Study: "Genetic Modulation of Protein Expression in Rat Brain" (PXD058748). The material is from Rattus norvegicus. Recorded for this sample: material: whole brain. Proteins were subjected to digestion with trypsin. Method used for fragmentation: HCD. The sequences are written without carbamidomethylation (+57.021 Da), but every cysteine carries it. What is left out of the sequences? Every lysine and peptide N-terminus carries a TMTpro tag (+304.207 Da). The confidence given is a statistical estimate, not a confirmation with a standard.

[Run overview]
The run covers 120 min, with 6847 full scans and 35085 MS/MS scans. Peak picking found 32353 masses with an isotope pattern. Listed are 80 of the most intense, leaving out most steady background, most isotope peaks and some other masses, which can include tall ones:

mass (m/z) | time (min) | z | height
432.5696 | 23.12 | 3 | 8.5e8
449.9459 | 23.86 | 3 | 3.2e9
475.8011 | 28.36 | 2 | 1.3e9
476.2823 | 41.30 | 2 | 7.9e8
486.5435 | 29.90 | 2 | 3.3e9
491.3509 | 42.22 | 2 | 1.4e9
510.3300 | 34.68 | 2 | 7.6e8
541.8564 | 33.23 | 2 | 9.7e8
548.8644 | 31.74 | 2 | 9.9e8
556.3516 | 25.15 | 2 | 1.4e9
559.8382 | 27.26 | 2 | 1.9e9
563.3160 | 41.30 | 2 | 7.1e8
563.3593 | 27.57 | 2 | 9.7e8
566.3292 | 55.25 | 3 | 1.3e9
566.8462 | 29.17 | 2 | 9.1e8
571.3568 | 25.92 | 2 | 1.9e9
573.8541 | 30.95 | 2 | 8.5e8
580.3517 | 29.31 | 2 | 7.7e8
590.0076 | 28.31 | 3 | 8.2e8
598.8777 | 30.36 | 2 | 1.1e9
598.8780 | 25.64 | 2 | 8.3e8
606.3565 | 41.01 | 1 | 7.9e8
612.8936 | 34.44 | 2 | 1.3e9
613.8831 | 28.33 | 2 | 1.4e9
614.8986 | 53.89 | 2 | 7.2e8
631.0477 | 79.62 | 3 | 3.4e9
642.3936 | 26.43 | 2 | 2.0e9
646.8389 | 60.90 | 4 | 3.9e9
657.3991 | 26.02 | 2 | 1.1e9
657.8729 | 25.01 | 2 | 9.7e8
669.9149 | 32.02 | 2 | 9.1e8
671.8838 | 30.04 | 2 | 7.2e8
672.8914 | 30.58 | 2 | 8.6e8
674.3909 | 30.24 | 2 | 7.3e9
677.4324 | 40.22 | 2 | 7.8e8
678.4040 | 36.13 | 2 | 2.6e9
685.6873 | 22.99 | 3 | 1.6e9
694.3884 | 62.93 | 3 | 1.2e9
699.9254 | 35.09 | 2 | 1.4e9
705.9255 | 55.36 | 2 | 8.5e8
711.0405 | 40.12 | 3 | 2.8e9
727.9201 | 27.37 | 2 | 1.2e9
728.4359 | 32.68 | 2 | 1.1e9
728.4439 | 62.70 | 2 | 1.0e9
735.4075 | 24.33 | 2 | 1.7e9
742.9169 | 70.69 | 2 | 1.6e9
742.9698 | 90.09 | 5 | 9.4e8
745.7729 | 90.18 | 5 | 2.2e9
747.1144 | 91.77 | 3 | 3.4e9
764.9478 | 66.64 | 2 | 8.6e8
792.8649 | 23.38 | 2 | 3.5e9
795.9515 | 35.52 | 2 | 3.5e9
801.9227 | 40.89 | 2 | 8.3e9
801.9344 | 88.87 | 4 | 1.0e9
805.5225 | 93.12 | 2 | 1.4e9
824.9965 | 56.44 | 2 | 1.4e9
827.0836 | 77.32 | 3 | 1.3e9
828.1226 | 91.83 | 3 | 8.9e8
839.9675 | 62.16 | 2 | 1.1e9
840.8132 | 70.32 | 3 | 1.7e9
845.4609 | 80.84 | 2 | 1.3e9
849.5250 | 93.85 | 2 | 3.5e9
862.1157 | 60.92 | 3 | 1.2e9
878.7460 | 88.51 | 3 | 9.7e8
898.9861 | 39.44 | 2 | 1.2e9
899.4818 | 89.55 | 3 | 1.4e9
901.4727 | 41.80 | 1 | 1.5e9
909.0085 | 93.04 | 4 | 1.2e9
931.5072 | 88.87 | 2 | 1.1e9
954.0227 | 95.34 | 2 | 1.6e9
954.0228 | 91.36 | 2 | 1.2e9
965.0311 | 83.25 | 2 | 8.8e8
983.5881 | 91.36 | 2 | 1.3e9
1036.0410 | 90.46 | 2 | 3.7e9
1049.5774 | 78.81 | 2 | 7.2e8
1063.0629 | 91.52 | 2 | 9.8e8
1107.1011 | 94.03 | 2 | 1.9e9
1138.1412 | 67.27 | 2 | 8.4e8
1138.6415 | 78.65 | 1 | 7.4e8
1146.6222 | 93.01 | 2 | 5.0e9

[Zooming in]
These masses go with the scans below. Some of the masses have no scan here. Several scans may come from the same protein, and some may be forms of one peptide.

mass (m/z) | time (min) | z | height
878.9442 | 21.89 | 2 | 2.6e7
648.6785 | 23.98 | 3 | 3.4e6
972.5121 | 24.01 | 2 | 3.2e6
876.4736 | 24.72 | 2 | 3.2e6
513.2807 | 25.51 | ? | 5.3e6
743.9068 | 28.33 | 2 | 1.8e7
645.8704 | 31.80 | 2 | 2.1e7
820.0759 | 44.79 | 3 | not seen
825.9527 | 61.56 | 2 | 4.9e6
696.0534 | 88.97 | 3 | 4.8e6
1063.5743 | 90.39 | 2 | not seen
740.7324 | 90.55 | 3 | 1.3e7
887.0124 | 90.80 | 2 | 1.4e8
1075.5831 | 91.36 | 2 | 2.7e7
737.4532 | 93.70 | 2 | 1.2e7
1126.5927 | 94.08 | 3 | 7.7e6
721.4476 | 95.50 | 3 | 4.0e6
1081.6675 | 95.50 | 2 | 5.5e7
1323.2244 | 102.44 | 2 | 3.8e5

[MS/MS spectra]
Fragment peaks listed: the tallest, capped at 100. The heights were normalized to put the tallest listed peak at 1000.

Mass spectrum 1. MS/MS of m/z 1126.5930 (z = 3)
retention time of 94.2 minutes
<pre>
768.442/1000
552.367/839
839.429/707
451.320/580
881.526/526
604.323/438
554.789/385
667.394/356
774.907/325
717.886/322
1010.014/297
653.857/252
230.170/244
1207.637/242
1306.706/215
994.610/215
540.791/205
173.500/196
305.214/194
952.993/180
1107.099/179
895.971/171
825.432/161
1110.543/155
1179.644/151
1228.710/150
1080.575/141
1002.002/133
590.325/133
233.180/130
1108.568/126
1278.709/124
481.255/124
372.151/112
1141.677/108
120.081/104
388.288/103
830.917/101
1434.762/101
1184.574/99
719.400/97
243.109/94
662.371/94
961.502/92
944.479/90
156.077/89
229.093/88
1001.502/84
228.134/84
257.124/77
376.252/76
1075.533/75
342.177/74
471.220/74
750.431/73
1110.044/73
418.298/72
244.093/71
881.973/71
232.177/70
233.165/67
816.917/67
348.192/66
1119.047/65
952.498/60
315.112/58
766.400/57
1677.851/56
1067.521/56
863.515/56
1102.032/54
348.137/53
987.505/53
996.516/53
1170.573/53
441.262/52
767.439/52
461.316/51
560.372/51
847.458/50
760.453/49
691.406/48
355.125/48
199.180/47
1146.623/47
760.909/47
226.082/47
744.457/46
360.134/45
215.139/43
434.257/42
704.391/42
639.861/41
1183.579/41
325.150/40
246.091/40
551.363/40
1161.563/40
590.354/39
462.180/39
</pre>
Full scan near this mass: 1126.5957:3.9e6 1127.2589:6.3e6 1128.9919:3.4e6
Interpreted peaks:
* 120.081 = imm(F)
* 215.139 = internal-IT
* 226.082 = internal-NE-18
* 228.134 = internal-VQ
* 229.093 = internal-NN
* 243.109 = internal-QN
* 244.093 = internal-NE
* 246.091 = internal-NM
* 305.214 = intact tag
* 342.177 = internal-VQN
* 348.192 = internal-SFL
* 360.134 = internal-NNM
* 372.151 = internal-EQN
* 441.262 = y5^2
* 451.320 = y1
* 461.316 = b1
* 471.220 = internal-VQNE
* 481.255 = b5^2
* 552.367 = y2
* 554.789 = b6^2
* 590.354 = b2
* 604.323 = b7^2
* 653.857 = b8^2
* 667.394 = y3
* 691.406 = a3
* 717.886 = b9^2
* 719.400 = b3
* 750.431 = y4-18
* 766.400 = b10-17^2
* 768.442 = y4
* 774.907 = b10^2
* 830.917 = b11-17^2
* 839.429 = b11^2
* 847.458 = b4
* 863.515 = y5-18
* 881.526 = y5
* 895.971 = b12^2
* 944.479 = b5-17
* 952.993 = b13^2
* 961.502 = b5
* 994.610 = y6
* 1001.502 = b14-17^2
* 1002.002 = b14-17^2 isotope
* 1010.014 = b14^2
* 1075.533 = b15^2
* 1080.575 = a6
* 1108.568 = b6
* 1110.044 = b16-18^2
* 1110.543 = b16-17^2
* 1119.047 = b16^2
* 1141.677 = y7
* 1179.644 = a7
* 1183.579 = b17-18^2
* 1207.637 = b7
* 1228.710 = y8
* 1278.709 = a8
* 1306.706 = b8
* 1434.762 = b9
* 1677.851 = b11
Peptide call: REEQNFVVQNEINNMSFLITDTK
Conf.: almost certain
Source protein: Ryanodine receptor 2 (Ryr2, B0LPN4)

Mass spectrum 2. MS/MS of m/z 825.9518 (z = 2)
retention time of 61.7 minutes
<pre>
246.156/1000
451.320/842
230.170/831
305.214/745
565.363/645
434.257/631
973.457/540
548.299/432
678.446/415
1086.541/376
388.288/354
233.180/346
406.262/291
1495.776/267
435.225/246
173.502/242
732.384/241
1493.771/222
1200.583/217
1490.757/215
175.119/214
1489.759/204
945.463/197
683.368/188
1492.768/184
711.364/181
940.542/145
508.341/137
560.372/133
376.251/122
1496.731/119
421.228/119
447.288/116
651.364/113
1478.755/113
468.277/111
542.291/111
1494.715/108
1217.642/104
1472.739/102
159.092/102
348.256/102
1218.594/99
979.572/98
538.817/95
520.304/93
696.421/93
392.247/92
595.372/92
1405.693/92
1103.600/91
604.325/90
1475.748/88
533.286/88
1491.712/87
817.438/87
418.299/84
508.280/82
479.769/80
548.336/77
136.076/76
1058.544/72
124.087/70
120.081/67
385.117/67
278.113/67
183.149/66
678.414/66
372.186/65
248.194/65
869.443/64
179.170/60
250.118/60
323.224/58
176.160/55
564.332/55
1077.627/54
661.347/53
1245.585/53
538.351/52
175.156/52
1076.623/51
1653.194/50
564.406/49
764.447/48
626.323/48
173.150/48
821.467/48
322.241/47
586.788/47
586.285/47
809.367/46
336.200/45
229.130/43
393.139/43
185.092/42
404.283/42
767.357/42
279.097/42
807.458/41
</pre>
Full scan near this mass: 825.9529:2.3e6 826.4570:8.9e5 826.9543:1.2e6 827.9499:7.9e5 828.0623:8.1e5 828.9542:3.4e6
Interpreted peaks:
* 120.081 = imm(F)
* 136.076 = imm(Y)
* 305.214 = intact tag
* 393.139 = internal-NYD
* 406.262 = a1
* 434.257 = b1
* 451.320 = y1
* 520.304 = a2
* 548.299 = b2
* 548.336 = y2-17
* 565.363 = y2
* 678.446 = y3
* 683.368 = a3
* 711.364 = b3
* 809.367 = b4-17
* 817.438 = prec-17^2
* 940.542 = y5
* 945.463 = a5
* 973.457 = b5
* 1058.544 = a6
* 1086.541 = b6
* 1103.600 = y6
* 1200.583 = b7
* 1217.642 = y7
Peptide call: ENYDFLNK
Conf.: almost certain
Source protein: Regulator of G-protein signaling 9 (Rgs9, P49805)

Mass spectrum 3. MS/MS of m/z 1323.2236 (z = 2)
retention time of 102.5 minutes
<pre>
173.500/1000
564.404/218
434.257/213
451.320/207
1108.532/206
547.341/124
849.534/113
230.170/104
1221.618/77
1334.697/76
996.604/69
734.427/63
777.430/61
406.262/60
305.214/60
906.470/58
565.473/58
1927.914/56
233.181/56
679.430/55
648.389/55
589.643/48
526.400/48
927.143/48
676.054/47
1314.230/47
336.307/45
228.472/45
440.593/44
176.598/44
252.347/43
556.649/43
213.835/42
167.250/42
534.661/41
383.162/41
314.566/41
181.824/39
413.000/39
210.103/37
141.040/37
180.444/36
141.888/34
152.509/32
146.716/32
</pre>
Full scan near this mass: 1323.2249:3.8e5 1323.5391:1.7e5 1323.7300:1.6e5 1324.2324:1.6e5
Interpreted peaks:
* 305.214 = intact tag
* 406.262 = a1
* 434.257 = b1
* 451.320 = y1
* 547.341 = b2
* 564.404 = y2
* 648.389 = b3
* 679.430 = y3
* 777.430 = b4
* 849.534 = y5
* 906.470 = b5
* 996.604 = y6
* 1108.532 = b7
* 1221.618 = b8
* 1314.230 = prec-18^2
* 1334.697 = b9
Peptide call: ELTEESDLLSDIFGLDLK
Conf.: almost certain
Source protein: Ryanodine receptor 2 (Ryr2, B0LPN4)

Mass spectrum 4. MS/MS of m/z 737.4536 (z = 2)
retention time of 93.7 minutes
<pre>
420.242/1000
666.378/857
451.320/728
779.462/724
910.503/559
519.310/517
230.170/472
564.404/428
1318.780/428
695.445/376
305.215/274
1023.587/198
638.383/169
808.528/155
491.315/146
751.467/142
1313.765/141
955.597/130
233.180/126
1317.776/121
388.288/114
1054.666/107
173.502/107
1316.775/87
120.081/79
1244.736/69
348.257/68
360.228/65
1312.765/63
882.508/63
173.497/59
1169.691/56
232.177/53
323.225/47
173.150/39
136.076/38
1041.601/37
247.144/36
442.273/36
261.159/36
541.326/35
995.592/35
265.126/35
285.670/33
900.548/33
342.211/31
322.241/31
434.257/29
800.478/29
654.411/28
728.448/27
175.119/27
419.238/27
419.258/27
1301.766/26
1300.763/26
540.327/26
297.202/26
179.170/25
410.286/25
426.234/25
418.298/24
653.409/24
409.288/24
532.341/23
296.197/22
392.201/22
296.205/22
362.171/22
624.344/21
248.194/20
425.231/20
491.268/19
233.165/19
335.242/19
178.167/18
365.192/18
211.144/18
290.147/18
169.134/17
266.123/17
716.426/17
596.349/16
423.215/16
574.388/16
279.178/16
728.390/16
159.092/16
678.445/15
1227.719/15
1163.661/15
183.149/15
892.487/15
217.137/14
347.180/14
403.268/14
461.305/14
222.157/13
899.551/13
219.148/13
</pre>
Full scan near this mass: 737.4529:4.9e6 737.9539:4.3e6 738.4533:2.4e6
Interpreted peaks:
* 120.081 = imm(F)
* 219.148 = internal-VF-28
* 233.165 = internal-FL-28
* 247.144 = internal-VF
* 261.159 = internal-FL
* 305.215 = intact tag
* 360.228 = internal-VFL
* 392.201 = internal-FLM
* 420.242 = b1
* 451.320 = y1
* 491.268 = internal-VFLM
* 491.315 = a2
* 519.310 = b2
* 564.404 = y2
* 638.383 = a3
* 666.378 = b3
* 695.445 = y3
* 728.448 = prec-18^2
* 751.467 = a4
* 779.462 = b4
* 808.528 = y4
* 882.508 = a5
* 892.487 = b5-18
* 910.503 = b5
* 955.597 = y5
* 995.592 = a6
* 1023.587 = b6
* 1054.666 = y6
Peptide call: DVFLMLK
Conf.: almost certain
Source protein: Kinesin-like protein KIF2A (Kif2a, Q9WV63)

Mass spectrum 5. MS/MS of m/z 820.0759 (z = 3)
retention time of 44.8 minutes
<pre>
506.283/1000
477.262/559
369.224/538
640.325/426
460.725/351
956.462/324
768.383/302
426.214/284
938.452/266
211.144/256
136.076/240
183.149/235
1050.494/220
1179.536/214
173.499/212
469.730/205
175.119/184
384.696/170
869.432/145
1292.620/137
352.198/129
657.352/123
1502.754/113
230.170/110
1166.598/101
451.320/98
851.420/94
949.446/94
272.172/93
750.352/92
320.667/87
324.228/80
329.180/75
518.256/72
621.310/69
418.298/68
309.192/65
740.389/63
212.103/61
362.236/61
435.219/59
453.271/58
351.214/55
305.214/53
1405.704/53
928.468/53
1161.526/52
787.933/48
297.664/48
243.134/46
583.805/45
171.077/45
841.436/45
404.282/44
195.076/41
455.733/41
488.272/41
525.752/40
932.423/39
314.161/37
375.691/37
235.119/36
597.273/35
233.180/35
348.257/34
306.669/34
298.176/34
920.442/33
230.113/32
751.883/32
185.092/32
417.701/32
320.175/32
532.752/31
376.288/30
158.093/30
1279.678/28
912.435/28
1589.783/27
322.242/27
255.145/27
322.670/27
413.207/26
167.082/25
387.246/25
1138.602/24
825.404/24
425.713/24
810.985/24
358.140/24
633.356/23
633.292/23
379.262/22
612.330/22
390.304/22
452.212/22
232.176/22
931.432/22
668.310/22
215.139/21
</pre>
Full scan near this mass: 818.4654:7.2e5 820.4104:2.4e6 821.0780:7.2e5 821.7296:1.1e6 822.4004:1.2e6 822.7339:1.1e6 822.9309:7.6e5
Interpreted peaks:
* 136.076 = imm(Y)
* 158.093 = y1-17
* 167.082 = internal-SP-18
* 175.119 = y1
* 183.149 = internal-PL-28
* 185.092 = internal-SP
* 211.144 = internal-PL
* 212.103 = internal-QT-18
* 215.139 = internal-LE-28
* 230.113 = internal-QT
* 235.119 = internal-HP
* 243.134 = internal-LE
* 255.145 = y2-17
* 272.172 = y2
* 298.176 = internal-SPL
* 305.214 = intact tag
* 324.228 = internal-PLL
* 351.214 = y3-18
* 352.198 = y3-17
* 362.236 = b1
* 369.224 = y3
* 453.271 = internal-PLLE
* 477.262 = b2
* 488.272 = y4-18
* 506.283 = y4
* 525.752 = y9^2
* 612.330 = a3
* 621.310 = y5
* 640.325 = b3
* 740.389 = a4
* 750.352 = y6
* 751.883 = y13^2
* 768.383 = b4
* 841.436 = a5
* 851.420 = b5-18
* 869.432 = b5
* 928.468 = a6
* 931.432 = y8-18
* 932.423 = y8-17
* 938.452 = b6-18
* 949.446 = y8
* 956.462 = b6
* 1050.494 = y9
* 1138.602 = a8
* 1161.526 = y10-18
* 1166.598 = b8
* 1179.536 = y10
* 1279.678 = b9
* 1292.620 = y11
* 1405.704 = y12
* 1502.754 = y13
* 1589.783 = y14
Peptide call: GDYQTSPLLETQAEDHPPR
Conf.: almost certain
Source protein: Scinderin (Scin, Q7TQ08)

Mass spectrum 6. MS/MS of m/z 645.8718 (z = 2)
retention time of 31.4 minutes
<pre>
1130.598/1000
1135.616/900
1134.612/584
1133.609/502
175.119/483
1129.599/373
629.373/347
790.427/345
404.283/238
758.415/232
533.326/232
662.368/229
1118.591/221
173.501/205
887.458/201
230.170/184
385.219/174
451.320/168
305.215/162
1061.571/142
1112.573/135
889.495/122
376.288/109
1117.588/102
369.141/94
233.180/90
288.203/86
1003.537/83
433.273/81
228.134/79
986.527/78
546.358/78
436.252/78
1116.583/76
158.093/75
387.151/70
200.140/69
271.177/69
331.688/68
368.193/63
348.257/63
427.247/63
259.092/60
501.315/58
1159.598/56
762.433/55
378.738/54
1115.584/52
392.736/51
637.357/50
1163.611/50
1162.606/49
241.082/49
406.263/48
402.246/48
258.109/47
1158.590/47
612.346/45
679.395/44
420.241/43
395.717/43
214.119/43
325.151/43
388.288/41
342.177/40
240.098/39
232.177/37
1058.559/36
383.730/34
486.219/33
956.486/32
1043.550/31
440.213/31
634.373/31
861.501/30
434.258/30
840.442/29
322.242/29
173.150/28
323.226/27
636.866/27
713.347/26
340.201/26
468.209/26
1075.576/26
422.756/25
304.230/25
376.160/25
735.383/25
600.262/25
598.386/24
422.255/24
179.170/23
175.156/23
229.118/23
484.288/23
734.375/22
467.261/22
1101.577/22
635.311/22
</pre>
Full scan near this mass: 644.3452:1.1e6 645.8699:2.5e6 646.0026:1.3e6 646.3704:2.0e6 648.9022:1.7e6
Interpreted peaks:
* 158.093 = y1-17
* 175.119 = y1
* 271.177 = y2-17
* 288.203 = y2
* 305.215 = intact tag
* 342.177 = internal-QVN
* 369.141 = internal-EEQ-18
* 376.288 = a1
* 385.219 = y3-17
* 387.151 = internal-EEQ
* 402.246 = y3
* 404.283 = b1
* 484.288 = y4-17
* 486.219 = internal-EEQV
* 501.315 = y4
* 533.326 = b2
* 612.346 = y5-17
* 629.373 = y5
* 634.373 = a3
* 636.866 = prec-18^2
* 637.357 = prec-17^2
* 662.368 = b3
* 758.415 = y6
* 762.433 = a4
* 790.427 = b4
* 861.501 = a5
* 887.458 = y7
* 889.495 = b5
* 1003.537 = b6
Peptide call: VEEQVNLR
Conf.: almost certain
Source protein: Spectrin beta chain (LOC314251, A6HCB4)

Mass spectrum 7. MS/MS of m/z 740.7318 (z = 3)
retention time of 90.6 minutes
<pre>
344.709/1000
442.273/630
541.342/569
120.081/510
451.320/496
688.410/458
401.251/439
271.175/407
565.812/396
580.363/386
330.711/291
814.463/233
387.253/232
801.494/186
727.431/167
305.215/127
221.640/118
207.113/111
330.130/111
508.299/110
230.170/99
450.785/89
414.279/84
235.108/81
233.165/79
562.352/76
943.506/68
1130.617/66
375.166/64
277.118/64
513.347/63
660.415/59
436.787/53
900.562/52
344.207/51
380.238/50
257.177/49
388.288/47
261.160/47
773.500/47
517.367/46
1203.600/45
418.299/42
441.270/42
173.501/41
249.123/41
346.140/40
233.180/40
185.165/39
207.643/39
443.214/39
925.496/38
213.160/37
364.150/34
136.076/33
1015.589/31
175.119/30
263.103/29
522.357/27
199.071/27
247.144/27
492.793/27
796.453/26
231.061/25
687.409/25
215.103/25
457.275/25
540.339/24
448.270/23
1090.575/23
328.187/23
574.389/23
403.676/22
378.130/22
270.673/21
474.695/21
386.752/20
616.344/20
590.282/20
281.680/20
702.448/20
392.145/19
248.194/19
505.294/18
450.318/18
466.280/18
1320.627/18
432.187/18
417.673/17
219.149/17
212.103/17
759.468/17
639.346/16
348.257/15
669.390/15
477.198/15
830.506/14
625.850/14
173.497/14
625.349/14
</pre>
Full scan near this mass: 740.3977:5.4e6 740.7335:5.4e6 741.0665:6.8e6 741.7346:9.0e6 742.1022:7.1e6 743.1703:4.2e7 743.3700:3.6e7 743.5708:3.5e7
Interpreted peaks:
* 120.081 = imm(F)
* 185.165 = internal-IV-28
* 207.113 = internal-SF-28
* 213.160 = internal-IV
* 215.103 = internal-VD
* 219.149 = internal-VF-28
* 221.640 = b1^2
* 231.061 = internal-DD
* 233.165 = internal-FI-28
* 235.108 = internal-SF
* 247.144 = internal-VF
* 249.123 = internal-FE-28
* 261.160 = internal-FI
* 263.103 = internal-DF
* 271.175 = b2^2
* 277.118 = internal-FE
* 281.680 = y2-18^2
* 305.215 = intact tag
* 328.187 = internal-IVD
* 330.130 = internal-VDD
* 344.709 = b3^2
* 346.140 = internal-FES-18
* 364.150 = internal-FES
* 378.130 = internal-DDF
* 392.145 = internal-DFE
* 401.251 = b4^2
* 414.279 = a1
* 442.273 = b1
* 443.214 = internal-IVDD
* 450.785 = b5^2
* 451.320 = y1
* 477.198 = internal-VDDF
* 508.299 = b6^2
* 513.347 = a2
* 541.342 = b2
* 562.352 = y2-18
* 565.812 = b7^2
* 580.363 = y2
* 639.346 = b8^2
* 660.415 = a3
* 688.410 = b3
* 727.431 = y3
* 773.500 = a4
* 796.453 = y4-18
* 801.494 = b4
* 814.463 = y4
* 900.562 = b5
* 925.496 = y5-18
* 943.506 = y5
* 1015.589 = b6
* 1090.575 = y6
* 1130.617 = b7
* 1320.627 = y8
Peptide call: HVFIVDDFESFEK
Conf.: almost certain
Source protein: Collagen type XII alpha 1 chain (Col12a1, A0A0G2KAJ7)

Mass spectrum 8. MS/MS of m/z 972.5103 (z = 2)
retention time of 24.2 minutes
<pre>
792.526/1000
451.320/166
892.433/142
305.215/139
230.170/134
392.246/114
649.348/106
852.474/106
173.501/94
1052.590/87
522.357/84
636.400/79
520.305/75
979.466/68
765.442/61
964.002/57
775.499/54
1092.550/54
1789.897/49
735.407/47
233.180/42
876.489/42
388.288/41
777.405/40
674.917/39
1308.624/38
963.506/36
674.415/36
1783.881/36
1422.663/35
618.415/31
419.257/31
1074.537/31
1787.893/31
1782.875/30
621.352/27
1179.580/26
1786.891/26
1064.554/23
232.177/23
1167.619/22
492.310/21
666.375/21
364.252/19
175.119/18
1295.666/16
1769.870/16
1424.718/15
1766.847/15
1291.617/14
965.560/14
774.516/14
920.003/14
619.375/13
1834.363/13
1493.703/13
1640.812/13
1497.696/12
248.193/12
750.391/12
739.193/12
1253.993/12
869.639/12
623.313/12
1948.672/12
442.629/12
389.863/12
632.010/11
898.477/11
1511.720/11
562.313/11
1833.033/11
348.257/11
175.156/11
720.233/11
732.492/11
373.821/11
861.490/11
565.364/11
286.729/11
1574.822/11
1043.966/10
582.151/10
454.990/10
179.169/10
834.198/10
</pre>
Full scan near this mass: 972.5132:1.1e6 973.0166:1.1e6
Interpreted peaks:
* 305.215 = intact tag
* 364.252 = a1
* 392.246 = b1
* 451.320 = y1
* 492.310 = a2
* 520.305 = b2
* 522.357 = y2
* 619.375 = y3-17
* 621.352 = a3
* 636.400 = y3
* 649.348 = b3
* 765.442 = y4
* 777.405 = b4
* 852.474 = y5
* 892.433 = b5
* 963.506 = prec-18^2
* 964.002 = prec-17^2
* 965.560 = y6
* 979.466 = b6
* 1052.590 = y7
* 1064.554 = a7
* 1074.537 = b7-18
* 1092.550 = b7
* 1167.619 = y8
* 1179.580 = b8
* 1295.666 = y9
* 1308.624 = b9
* 1422.663 = b10
* 1424.718 = y10
* 1493.703 = b11
Peptide call: SQEQDSLSENAK
Conf.: almost certain
Source protein: Golgin B1 (Golgb1, G3V6A8)

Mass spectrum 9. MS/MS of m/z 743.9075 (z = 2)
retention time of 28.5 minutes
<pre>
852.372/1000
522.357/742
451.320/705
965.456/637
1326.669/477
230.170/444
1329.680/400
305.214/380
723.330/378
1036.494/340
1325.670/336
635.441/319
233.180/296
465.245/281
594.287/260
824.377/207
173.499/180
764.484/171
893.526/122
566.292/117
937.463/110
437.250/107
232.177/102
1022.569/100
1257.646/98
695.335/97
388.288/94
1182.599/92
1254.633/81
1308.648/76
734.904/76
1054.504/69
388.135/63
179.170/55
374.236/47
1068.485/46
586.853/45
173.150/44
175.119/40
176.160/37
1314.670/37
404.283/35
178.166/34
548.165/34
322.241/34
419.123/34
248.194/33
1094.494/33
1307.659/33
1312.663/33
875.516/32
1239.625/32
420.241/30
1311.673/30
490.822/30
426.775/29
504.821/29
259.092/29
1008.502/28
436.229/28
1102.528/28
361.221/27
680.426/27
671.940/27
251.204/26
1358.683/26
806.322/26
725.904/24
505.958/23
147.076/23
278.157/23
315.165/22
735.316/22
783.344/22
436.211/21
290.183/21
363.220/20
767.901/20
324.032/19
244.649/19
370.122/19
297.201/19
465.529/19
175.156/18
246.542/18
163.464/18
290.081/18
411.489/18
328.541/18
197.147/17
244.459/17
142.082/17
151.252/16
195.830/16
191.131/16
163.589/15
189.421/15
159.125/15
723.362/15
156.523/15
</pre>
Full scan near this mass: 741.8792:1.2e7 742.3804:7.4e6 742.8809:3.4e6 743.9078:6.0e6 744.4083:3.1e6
Interpreted peaks:
* 259.092 = internal-EE
* 305.214 = intact tag
* 370.122 = internal-EEE-18
* 374.236 = y4-17^2
* 388.135 = internal-EEE
* 437.250 = a1
* 451.320 = y1
* 465.245 = b1
* 522.357 = y2
* 566.292 = a2
* 594.287 = b2
* 635.441 = y3
* 695.335 = a3
* 723.330 = b3
* 734.904 = prec-18^2
* 764.484 = y4
* 824.377 = a4
* 852.372 = b4
* 875.516 = y5-18
* 893.526 = y5
* 937.463 = a5
* 965.456 = b5
* 1008.502 = a6
* 1022.569 = y6
* 1036.494 = b6
Peptide call: CEEEIAK
Conf.: almost certain
Source protein: Kinesin-1 heavy chain (Kif5b, Q2PQA9)

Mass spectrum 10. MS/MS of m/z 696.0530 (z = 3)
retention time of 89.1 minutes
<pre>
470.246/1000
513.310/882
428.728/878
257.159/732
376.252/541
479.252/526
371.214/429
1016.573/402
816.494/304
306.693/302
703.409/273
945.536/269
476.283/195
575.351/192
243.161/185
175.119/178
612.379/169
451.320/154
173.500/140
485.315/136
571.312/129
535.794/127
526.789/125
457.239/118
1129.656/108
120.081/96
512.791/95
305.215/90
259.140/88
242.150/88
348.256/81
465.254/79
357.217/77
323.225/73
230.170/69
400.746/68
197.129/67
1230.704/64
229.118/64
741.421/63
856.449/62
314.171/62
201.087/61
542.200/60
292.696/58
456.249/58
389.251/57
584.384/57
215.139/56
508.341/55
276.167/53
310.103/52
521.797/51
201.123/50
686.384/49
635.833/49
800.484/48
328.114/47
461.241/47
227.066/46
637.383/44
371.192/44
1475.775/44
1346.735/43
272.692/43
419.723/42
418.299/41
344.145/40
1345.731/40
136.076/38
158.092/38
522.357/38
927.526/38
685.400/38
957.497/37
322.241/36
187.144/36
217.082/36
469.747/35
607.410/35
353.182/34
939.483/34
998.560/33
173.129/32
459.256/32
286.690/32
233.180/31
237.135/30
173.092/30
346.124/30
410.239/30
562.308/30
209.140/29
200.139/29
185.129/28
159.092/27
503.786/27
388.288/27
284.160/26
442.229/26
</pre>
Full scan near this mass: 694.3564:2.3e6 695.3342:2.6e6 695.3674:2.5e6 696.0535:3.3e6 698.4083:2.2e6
Interpreted peaks:
* 158.092 = y1-17
* 173.092 = internal-AE-28
* 173.129 = internal-SL-28
* 175.119 = y1
* 185.129 = internal-LA
* 187.144 = internal-TL-28
* 197.129 = internal-TL-18
* 201.087 = internal-AE
* 201.123 = internal-SL
* 209.140 = internal-HV-28
* 215.139 = internal-TL
* 217.082 = internal-DT
* 229.118 = internal-VE
* 237.135 = internal-HV
* 242.150 = internal-IQ
* 257.159 = b2^2
* 259.140 = y2-17
* 276.167 = y2
* 305.215 = intact tag
* 306.693 = b3^2
* 314.171 = internal-LAE
* 328.114 = internal-EDT-18
* 344.145 = internal-VED
* 346.124 = internal-EDT
* 348.256 = a1
* 353.182 = internal-EIQ-18
* 371.192 = internal-EIQ
* 371.214 = b4^2
* 376.252 = b1
* 389.251 = y3
* 419.723 = b5-18^2
* 428.728 = b5^2
* 442.229 = internal-AEIQ
* 459.256 = y4-17
* 470.246 = b6-18^2
* 476.283 = y4
* 479.252 = b6^2
* 485.315 = a2
* 513.310 = b2
* 526.789 = b7-18^2
* 535.794 = b7^2
* 562.308 = b8-18^2
* 571.312 = b8^2
* 575.351 = y5
* 584.384 = a3
* 612.379 = b3
* 635.833 = b9^2
* 685.400 = y6-18
* 686.384 = y6-17
* 703.409 = y6
* 741.421 = b4
* 816.494 = y7
* 856.449 = b5
* 927.526 = y8-18
* 939.483 = b6-18
* 945.536 = y8
* 957.497 = b6
* 998.560 = y9-18
* 1016.573 = y9
* 1129.656 = y10
* 1230.704 = y11
* 1345.731 = y12
* 1346.735 = y12 isotope
Peptide call: AHVEDTLAEIQVSLTR
Conf.: almost certain
Source protein: Golgin B1 (Golgb1, G3V6A8)

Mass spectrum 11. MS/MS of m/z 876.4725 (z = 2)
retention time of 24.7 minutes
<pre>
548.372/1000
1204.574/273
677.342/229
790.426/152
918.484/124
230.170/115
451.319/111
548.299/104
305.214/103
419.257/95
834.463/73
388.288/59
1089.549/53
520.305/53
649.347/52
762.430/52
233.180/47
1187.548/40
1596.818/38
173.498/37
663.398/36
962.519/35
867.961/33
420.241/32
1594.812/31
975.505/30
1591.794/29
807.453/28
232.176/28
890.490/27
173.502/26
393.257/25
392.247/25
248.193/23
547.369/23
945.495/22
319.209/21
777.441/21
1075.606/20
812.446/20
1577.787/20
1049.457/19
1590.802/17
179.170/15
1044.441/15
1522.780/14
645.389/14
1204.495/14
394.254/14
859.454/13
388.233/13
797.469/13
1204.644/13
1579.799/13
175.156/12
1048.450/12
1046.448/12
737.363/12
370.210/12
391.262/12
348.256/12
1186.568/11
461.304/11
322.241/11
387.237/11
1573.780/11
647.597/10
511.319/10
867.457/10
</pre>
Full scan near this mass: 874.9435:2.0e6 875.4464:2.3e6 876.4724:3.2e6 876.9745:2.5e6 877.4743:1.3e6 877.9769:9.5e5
Interpreted peaks:
* 305.214 = intact tag
* 391.262 = a1
* 419.257 = b1
* 451.319 = y1
* 520.305 = a2
* 548.299 = b2
* 548.372 = y2
* 645.389 = y3-18
* 649.347 = a3
* 663.398 = y3
* 677.342 = b3
* 762.430 = a4
* 777.441 = y4
* 790.426 = b4
* 834.463 = y5
* 867.961 = prec-17^2
* 890.490 = a5
* 918.484 = b5
* 945.495 = y6-17
* 962.519 = y6
* 975.505 = b6
* 1075.606 = y7
* 1089.549 = b7
* 1186.568 = b8-18
* 1187.548 = b8-17
* 1204.574 = b8
* 1204.644 = y8
Peptide call: NEELQGNDPK
Conf.: almost certain
Source protein: Zinc finger MYM-type containing 2 (Zmym2, A0ABK0L8Q0)

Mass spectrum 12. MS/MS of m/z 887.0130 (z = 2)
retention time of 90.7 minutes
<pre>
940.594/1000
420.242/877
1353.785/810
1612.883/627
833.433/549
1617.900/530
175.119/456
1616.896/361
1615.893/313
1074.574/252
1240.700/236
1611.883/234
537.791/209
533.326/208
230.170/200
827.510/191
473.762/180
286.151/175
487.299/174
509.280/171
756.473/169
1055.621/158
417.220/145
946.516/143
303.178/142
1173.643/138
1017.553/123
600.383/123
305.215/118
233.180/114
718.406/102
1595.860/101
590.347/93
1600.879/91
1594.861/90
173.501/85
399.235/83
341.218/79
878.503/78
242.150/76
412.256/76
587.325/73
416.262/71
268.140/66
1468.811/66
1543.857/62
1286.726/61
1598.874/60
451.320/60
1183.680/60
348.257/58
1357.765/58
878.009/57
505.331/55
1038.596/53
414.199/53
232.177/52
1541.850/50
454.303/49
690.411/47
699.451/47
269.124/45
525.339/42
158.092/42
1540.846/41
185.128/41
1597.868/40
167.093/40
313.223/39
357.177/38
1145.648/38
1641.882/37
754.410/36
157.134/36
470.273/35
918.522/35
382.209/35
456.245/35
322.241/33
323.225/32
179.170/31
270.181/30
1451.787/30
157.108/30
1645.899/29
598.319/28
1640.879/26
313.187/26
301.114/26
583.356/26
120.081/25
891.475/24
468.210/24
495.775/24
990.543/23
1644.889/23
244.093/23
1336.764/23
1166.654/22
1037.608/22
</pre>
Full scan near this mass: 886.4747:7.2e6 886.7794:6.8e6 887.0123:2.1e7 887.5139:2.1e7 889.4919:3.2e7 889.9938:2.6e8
Interpreted peaks:
* 157.108 = y1-18
* 157.134 = internal-LA-28
* 158.092 = y1-17
* 175.119 = y1
* 185.128 = internal-LA
* 242.150 = internal-IQ
* 244.093 = internal-QD
* 270.181 = internal-GVI
* 286.151 = y2-17
* 301.114 = internal-GQD
* 303.178 = y2
* 305.215 = intact tag
* 313.187 = internal-AIQ
* 341.218 = internal-LAGV
* 357.177 = internal-QDL
* 399.235 = y3-17
* 414.199 = internal-LGQD
* 416.262 = y3
* 420.242 = b1
* 470.273 = y4-17
* 487.299 = y4
* 505.331 = a2
* 533.326 = b2
* 583.356 = y5-17
* 590.347 = b3
* 600.383 = y5
* 690.411 = a4
* 699.451 = y6
* 718.406 = b4
* 756.473 = y7
* 827.510 = y8
* 833.433 = b5
* 878.009 = prec-18^2
* 878.503 = prec-17^2
* 918.522 = a6
* 940.594 = y9
* 946.516 = b6
* 1017.553 = b7
* 1037.608 = y10-18
* 1038.596 = y10-17
* 1055.621 = y10
* 1074.574 = b8
* 1145.648 = a9
* 1166.654 = y11-17
* 1173.643 = b9
* 1183.680 = y11
* 1240.700 = y12
* 1286.726 = b10
* 1336.764 = y13-17
* 1353.785 = y13
* 1357.765 = b11
Peptide call: DLGQDLAGVIAIQR
Conf.: almost certain
Source protein: Spectrin beta chain (LOC314251, A6HCB4)

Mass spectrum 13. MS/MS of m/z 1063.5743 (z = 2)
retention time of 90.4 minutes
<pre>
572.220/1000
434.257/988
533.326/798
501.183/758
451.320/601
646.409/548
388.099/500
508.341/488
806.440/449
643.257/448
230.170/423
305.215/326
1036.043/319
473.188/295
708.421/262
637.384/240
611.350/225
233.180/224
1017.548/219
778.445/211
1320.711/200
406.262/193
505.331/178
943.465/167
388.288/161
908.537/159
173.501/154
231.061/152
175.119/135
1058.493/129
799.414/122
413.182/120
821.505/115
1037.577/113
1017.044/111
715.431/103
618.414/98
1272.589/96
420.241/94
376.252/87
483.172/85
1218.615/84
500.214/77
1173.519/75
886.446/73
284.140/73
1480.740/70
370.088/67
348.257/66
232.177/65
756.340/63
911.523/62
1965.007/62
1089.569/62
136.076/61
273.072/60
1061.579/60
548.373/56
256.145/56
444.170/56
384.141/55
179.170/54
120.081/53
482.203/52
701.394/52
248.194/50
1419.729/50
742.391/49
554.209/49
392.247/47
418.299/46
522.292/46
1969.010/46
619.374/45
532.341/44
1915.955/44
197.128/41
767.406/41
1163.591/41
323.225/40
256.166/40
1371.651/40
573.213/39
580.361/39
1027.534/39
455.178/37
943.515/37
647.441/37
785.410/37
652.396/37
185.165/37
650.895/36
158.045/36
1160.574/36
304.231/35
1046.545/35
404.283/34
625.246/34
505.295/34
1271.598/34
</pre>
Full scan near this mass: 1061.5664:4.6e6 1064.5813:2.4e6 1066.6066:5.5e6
Interpreted peaks:
* 305.215 = intact tag
* 406.262 = a1
* 413.182 = internal-PWE
* 434.257 = b1
* 444.170 = internal-CPW
* 451.320 = y1
* 500.214 = internal-PWES
* 505.331 = a2
* 508.341 = y2
* 533.326 = b2
* 573.213 = internal-CPWE
* 618.414 = a3
* 619.374 = y3-18
* 637.384 = y3
* 646.409 = b3
* 708.421 = y4
* 778.445 = a4
* 806.440 = b4
* 821.505 = y5
* 908.537 = y6
* 1037.577 = y7
* 1061.579 = a6
* 1089.569 = b6
* 1218.615 = b7
* 1320.711 = y9
* 1480.740 = y10
Peptide call: EVICPWESLAEGK
Conf.: almost certain
Source protein: Regulator of G-protein signaling 9 (Rgs9, P49805)

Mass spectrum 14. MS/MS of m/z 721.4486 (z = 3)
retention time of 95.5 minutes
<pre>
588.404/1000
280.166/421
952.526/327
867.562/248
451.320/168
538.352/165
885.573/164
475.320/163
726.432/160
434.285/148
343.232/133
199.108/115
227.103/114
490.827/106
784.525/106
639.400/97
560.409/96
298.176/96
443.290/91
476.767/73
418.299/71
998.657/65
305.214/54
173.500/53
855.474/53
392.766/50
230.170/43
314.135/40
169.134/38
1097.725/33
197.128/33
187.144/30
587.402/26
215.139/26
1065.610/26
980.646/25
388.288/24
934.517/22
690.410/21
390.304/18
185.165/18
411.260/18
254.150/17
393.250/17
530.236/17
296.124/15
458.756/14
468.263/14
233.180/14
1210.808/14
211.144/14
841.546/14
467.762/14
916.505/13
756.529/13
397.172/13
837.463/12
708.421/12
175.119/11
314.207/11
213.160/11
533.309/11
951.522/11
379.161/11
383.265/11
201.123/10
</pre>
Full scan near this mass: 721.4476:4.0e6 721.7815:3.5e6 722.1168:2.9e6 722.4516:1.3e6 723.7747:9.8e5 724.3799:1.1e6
Interpreted peaks:
* 169.134 = internal-PV-28
* 185.165 = internal-IV-28
* 187.144 = internal-TI-28
* 197.128 = internal-PV
* 199.108 = internal-PE-28
* 201.123 = internal-VT
* 211.144 = internal-IP
* 213.160 = internal-IV
* 215.139 = internal-TI
* 227.103 = internal-PE
* 280.166 = internal-PVT-18
* 296.124 = internal-PES-18
* 298.176 = internal-PVT
* 305.214 = intact tag
* 314.135 = internal-PES
* 314.207 = internal-VTI
* 390.304 = a1
* 411.260 = internal-IPVT
* 418.299 = b1
* 451.320 = y1
* 467.762 = y6-18^2
* 468.263 = y6-18^2 isotope
* 475.320 = b2
* 476.767 = y6^2
* 533.309 = y7^2
* 538.352 = y2
* 560.409 = a3
* 588.404 = b3
* 639.400 = y3
* 708.421 = y4-18
* 726.432 = y4
* 756.529 = a5
* 784.525 = b5
* 837.463 = y5-18
* 855.474 = y5
* 867.562 = b6-18
* 885.573 = b6
* 934.517 = y6-18
* 952.526 = y6
* 980.646 = b7-18
* 998.657 = b7
* 1065.610 = y7
* 1097.725 = b8
* 1210.808 = b9
Peptide call: LGIPVTIVLPESTSK
Conf.: almost certain
Source protein: Serine dehydratase-like (Sdsl, A0A6N3IN21)

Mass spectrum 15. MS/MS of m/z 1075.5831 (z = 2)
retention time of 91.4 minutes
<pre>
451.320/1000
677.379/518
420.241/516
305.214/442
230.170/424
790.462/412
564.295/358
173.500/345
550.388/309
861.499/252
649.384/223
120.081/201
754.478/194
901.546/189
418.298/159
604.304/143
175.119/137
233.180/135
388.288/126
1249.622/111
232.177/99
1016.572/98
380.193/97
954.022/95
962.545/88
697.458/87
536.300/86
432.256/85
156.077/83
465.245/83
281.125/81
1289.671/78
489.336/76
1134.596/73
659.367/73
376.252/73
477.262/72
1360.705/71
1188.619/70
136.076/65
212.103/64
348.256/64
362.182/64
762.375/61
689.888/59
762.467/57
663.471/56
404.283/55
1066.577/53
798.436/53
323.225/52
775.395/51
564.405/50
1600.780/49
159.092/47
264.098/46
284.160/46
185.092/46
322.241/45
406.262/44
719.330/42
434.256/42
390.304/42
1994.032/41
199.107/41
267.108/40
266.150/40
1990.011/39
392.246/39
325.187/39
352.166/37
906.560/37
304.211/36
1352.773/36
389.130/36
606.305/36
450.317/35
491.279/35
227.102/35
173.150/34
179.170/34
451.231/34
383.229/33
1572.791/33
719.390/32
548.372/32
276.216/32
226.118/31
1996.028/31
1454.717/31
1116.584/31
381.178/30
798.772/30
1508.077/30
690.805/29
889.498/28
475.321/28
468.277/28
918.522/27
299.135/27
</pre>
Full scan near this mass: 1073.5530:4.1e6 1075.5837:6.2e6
Interpreted peaks:
* 120.081 = imm(F)
* 305.214 = intact tag
* 352.166 = internal-FGF
* 389.130 = internal-TGDD
* 392.246 = a1
* 420.241 = b1
* 451.231 = internal-FGFV
* 451.320 = y1
* 477.262 = b2
* 536.300 = a3
* 550.388 = y2
* 564.295 = b3
* 649.384 = a4
* 659.367 = b4-18
* 677.379 = b4
* 697.458 = y3
* 754.478 = y4
* 762.467 = a5
* 790.462 = b5
* 861.499 = b6
* 901.546 = y5
* 962.545 = b7
* 1016.572 = y6
* 1066.577 = prec-18^2
* 1116.584 = b9-18
* 1134.596 = b9
* 1188.619 = y8
* 1249.622 = b10
* 1289.671 = y9
* 1360.705 = y10
* 1572.791 = a13
* 1600.780 = b13
Peptide call: DGSLLATGDDFGFVK
Conf.: almost certain
Source protein: EMAP like 6 (Eml6, A0ABK0LRF1)

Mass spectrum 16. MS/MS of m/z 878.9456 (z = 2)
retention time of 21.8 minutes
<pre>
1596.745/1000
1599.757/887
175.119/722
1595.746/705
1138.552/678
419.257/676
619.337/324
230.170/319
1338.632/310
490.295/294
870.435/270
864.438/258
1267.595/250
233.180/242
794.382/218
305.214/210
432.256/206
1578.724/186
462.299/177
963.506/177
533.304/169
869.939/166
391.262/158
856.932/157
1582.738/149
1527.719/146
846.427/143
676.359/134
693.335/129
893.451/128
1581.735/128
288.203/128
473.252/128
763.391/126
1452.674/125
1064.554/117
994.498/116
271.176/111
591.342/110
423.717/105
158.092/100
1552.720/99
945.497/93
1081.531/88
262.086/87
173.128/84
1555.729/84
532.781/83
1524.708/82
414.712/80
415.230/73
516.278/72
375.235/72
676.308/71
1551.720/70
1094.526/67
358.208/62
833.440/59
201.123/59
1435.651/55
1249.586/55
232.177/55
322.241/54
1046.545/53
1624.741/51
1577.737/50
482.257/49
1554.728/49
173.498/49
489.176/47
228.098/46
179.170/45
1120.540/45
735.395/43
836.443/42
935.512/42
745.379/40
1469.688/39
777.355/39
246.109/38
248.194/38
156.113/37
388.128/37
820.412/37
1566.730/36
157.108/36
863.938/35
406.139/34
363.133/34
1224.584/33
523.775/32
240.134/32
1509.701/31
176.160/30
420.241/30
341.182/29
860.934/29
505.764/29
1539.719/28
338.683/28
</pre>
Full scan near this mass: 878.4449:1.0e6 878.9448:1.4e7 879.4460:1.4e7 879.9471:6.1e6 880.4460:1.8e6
Interpreted peaks:
* 157.108 = y1-18
* 158.092 = y1-17
* 173.128 = internal-TV-28
* 175.119 = y1
* 201.123 = internal-TV
* 228.098 = internal-GST-18
* 246.109 = internal-GST
* 262.086 = internal-TC
* 271.176 = y2-17
* 288.203 = y2
* 305.214 = intact tag
* 358.208 = y3-17
* 363.133 = internal-TCT
* 375.235 = y3
* 391.262 = a1
* 406.139 = internal-CTGS
* 415.230 = y4-17
* 419.257 = b1
* 432.256 = y4
* 462.299 = a2
* 490.295 = b2
* 516.278 = y5-17
* 533.304 = y5
* 591.342 = a3
* 619.337 = b3
* 676.308 = y6-17
* 676.359 = b4
* 693.335 = y6
* 735.395 = a5
* 745.379 = b5-18
* 763.391 = b5
* 777.355 = y7-17
* 794.382 = y7
* 836.443 = a6
* 846.427 = b6-18
* 864.438 = b6
* 869.939 = prec-18^2
* 870.435 = prec-17^2
* 893.451 = y8
* 935.512 = a7
* 945.497 = b7-18
* 963.506 = b7
* 994.498 = y9
* 1046.545 = b8-18
* 1064.554 = b8
* 1081.531 = y10
* 1120.540 = y11-18
* 1138.552 = y11
* 1224.584 = b9
* 1249.586 = y12-18
* 1267.595 = y12
* 1338.632 = y13
* 1469.688 = b12
Peptide call: NAEGSTVTCTGSIR
Conf.: almost certain
Source protein: Phospholipid phosphatase-related protein type 4 (Plppr4, Q7TMB7)

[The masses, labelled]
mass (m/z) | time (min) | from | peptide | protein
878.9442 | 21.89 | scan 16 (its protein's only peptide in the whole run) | NAEGSTVTCTGSIR | Plppr4 (rests on one peptide)
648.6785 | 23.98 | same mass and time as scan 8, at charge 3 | SQEQDSLSENAK | Golgb1
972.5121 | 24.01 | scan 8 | SQEQDSLSENAK | Golgb1
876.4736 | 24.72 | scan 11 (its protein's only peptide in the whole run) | NEELQGNDPK | Zmym2 (rests on one peptide)
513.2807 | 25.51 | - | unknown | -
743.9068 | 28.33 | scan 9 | CEEEIAK | Kif5b
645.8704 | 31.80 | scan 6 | VEEQVNLR | Spectrin beta chain (A6HCB4)
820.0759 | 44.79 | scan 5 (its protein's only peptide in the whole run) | GDYQTSPLLETQAEDHPPR | Scin (rests on one peptide)
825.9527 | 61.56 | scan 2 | ENYDFLNK | Rgs9
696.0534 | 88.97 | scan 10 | AHVEDTLAEIQVSLTR | Golgb1
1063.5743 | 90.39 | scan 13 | EVICPWESLAEGK | Rgs9
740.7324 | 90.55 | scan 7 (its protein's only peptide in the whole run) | HVFIVDDFESFEK | Col12a1 (rests on one peptide)
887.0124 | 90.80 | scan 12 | DLGQDLAGVIAIQR | Spectrin beta chain (A6HCB4)
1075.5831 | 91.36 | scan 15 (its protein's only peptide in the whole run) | DGSLLATGDDFGFVK | Eml6 (rests on one peptide)
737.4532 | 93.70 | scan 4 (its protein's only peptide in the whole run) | DVFLMLK | Kif2a (rests on one peptide)
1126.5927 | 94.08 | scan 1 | REEQNFVVQNEINNMSFLITDTK | Ryr2
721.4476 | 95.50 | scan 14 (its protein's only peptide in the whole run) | LGIPVTIVLPESTSK | Sdsl (rests on one peptide)
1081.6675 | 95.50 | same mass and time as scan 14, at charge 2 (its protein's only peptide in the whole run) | LGIPVTIVLPESTSK | Sdsl (rests on one peptide)
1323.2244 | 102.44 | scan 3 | ELTEESDLLSDIFGLDLK | Ryr2

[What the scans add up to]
- Scans 1 and 3: 2 peptides of Ryanodine receptor 2 (Ryr2, B0LPN4). These scans cover residues 3406-3428 and 4356-4373 of its 4955 residues.
- Scans 2 and 13: 2 peptides of Regulator of G-protein signaling 9 (Rgs9, P49805). These scans cover residues 142-149 and 663-675 of its 677 residues.
- Scans 6 and 12: 2 peptides of Spectrin beta chain (LOC314251, A6HCB4). These scans cover residues 982-995 and 1434-1441 of its 2347 residues.
- Scans 8 and 10: 2 peptides of Golgin B1 (Golgb1, G3V6A8). These scans cover residues 1774-1785 and 2130-2145 of its 3228 residues.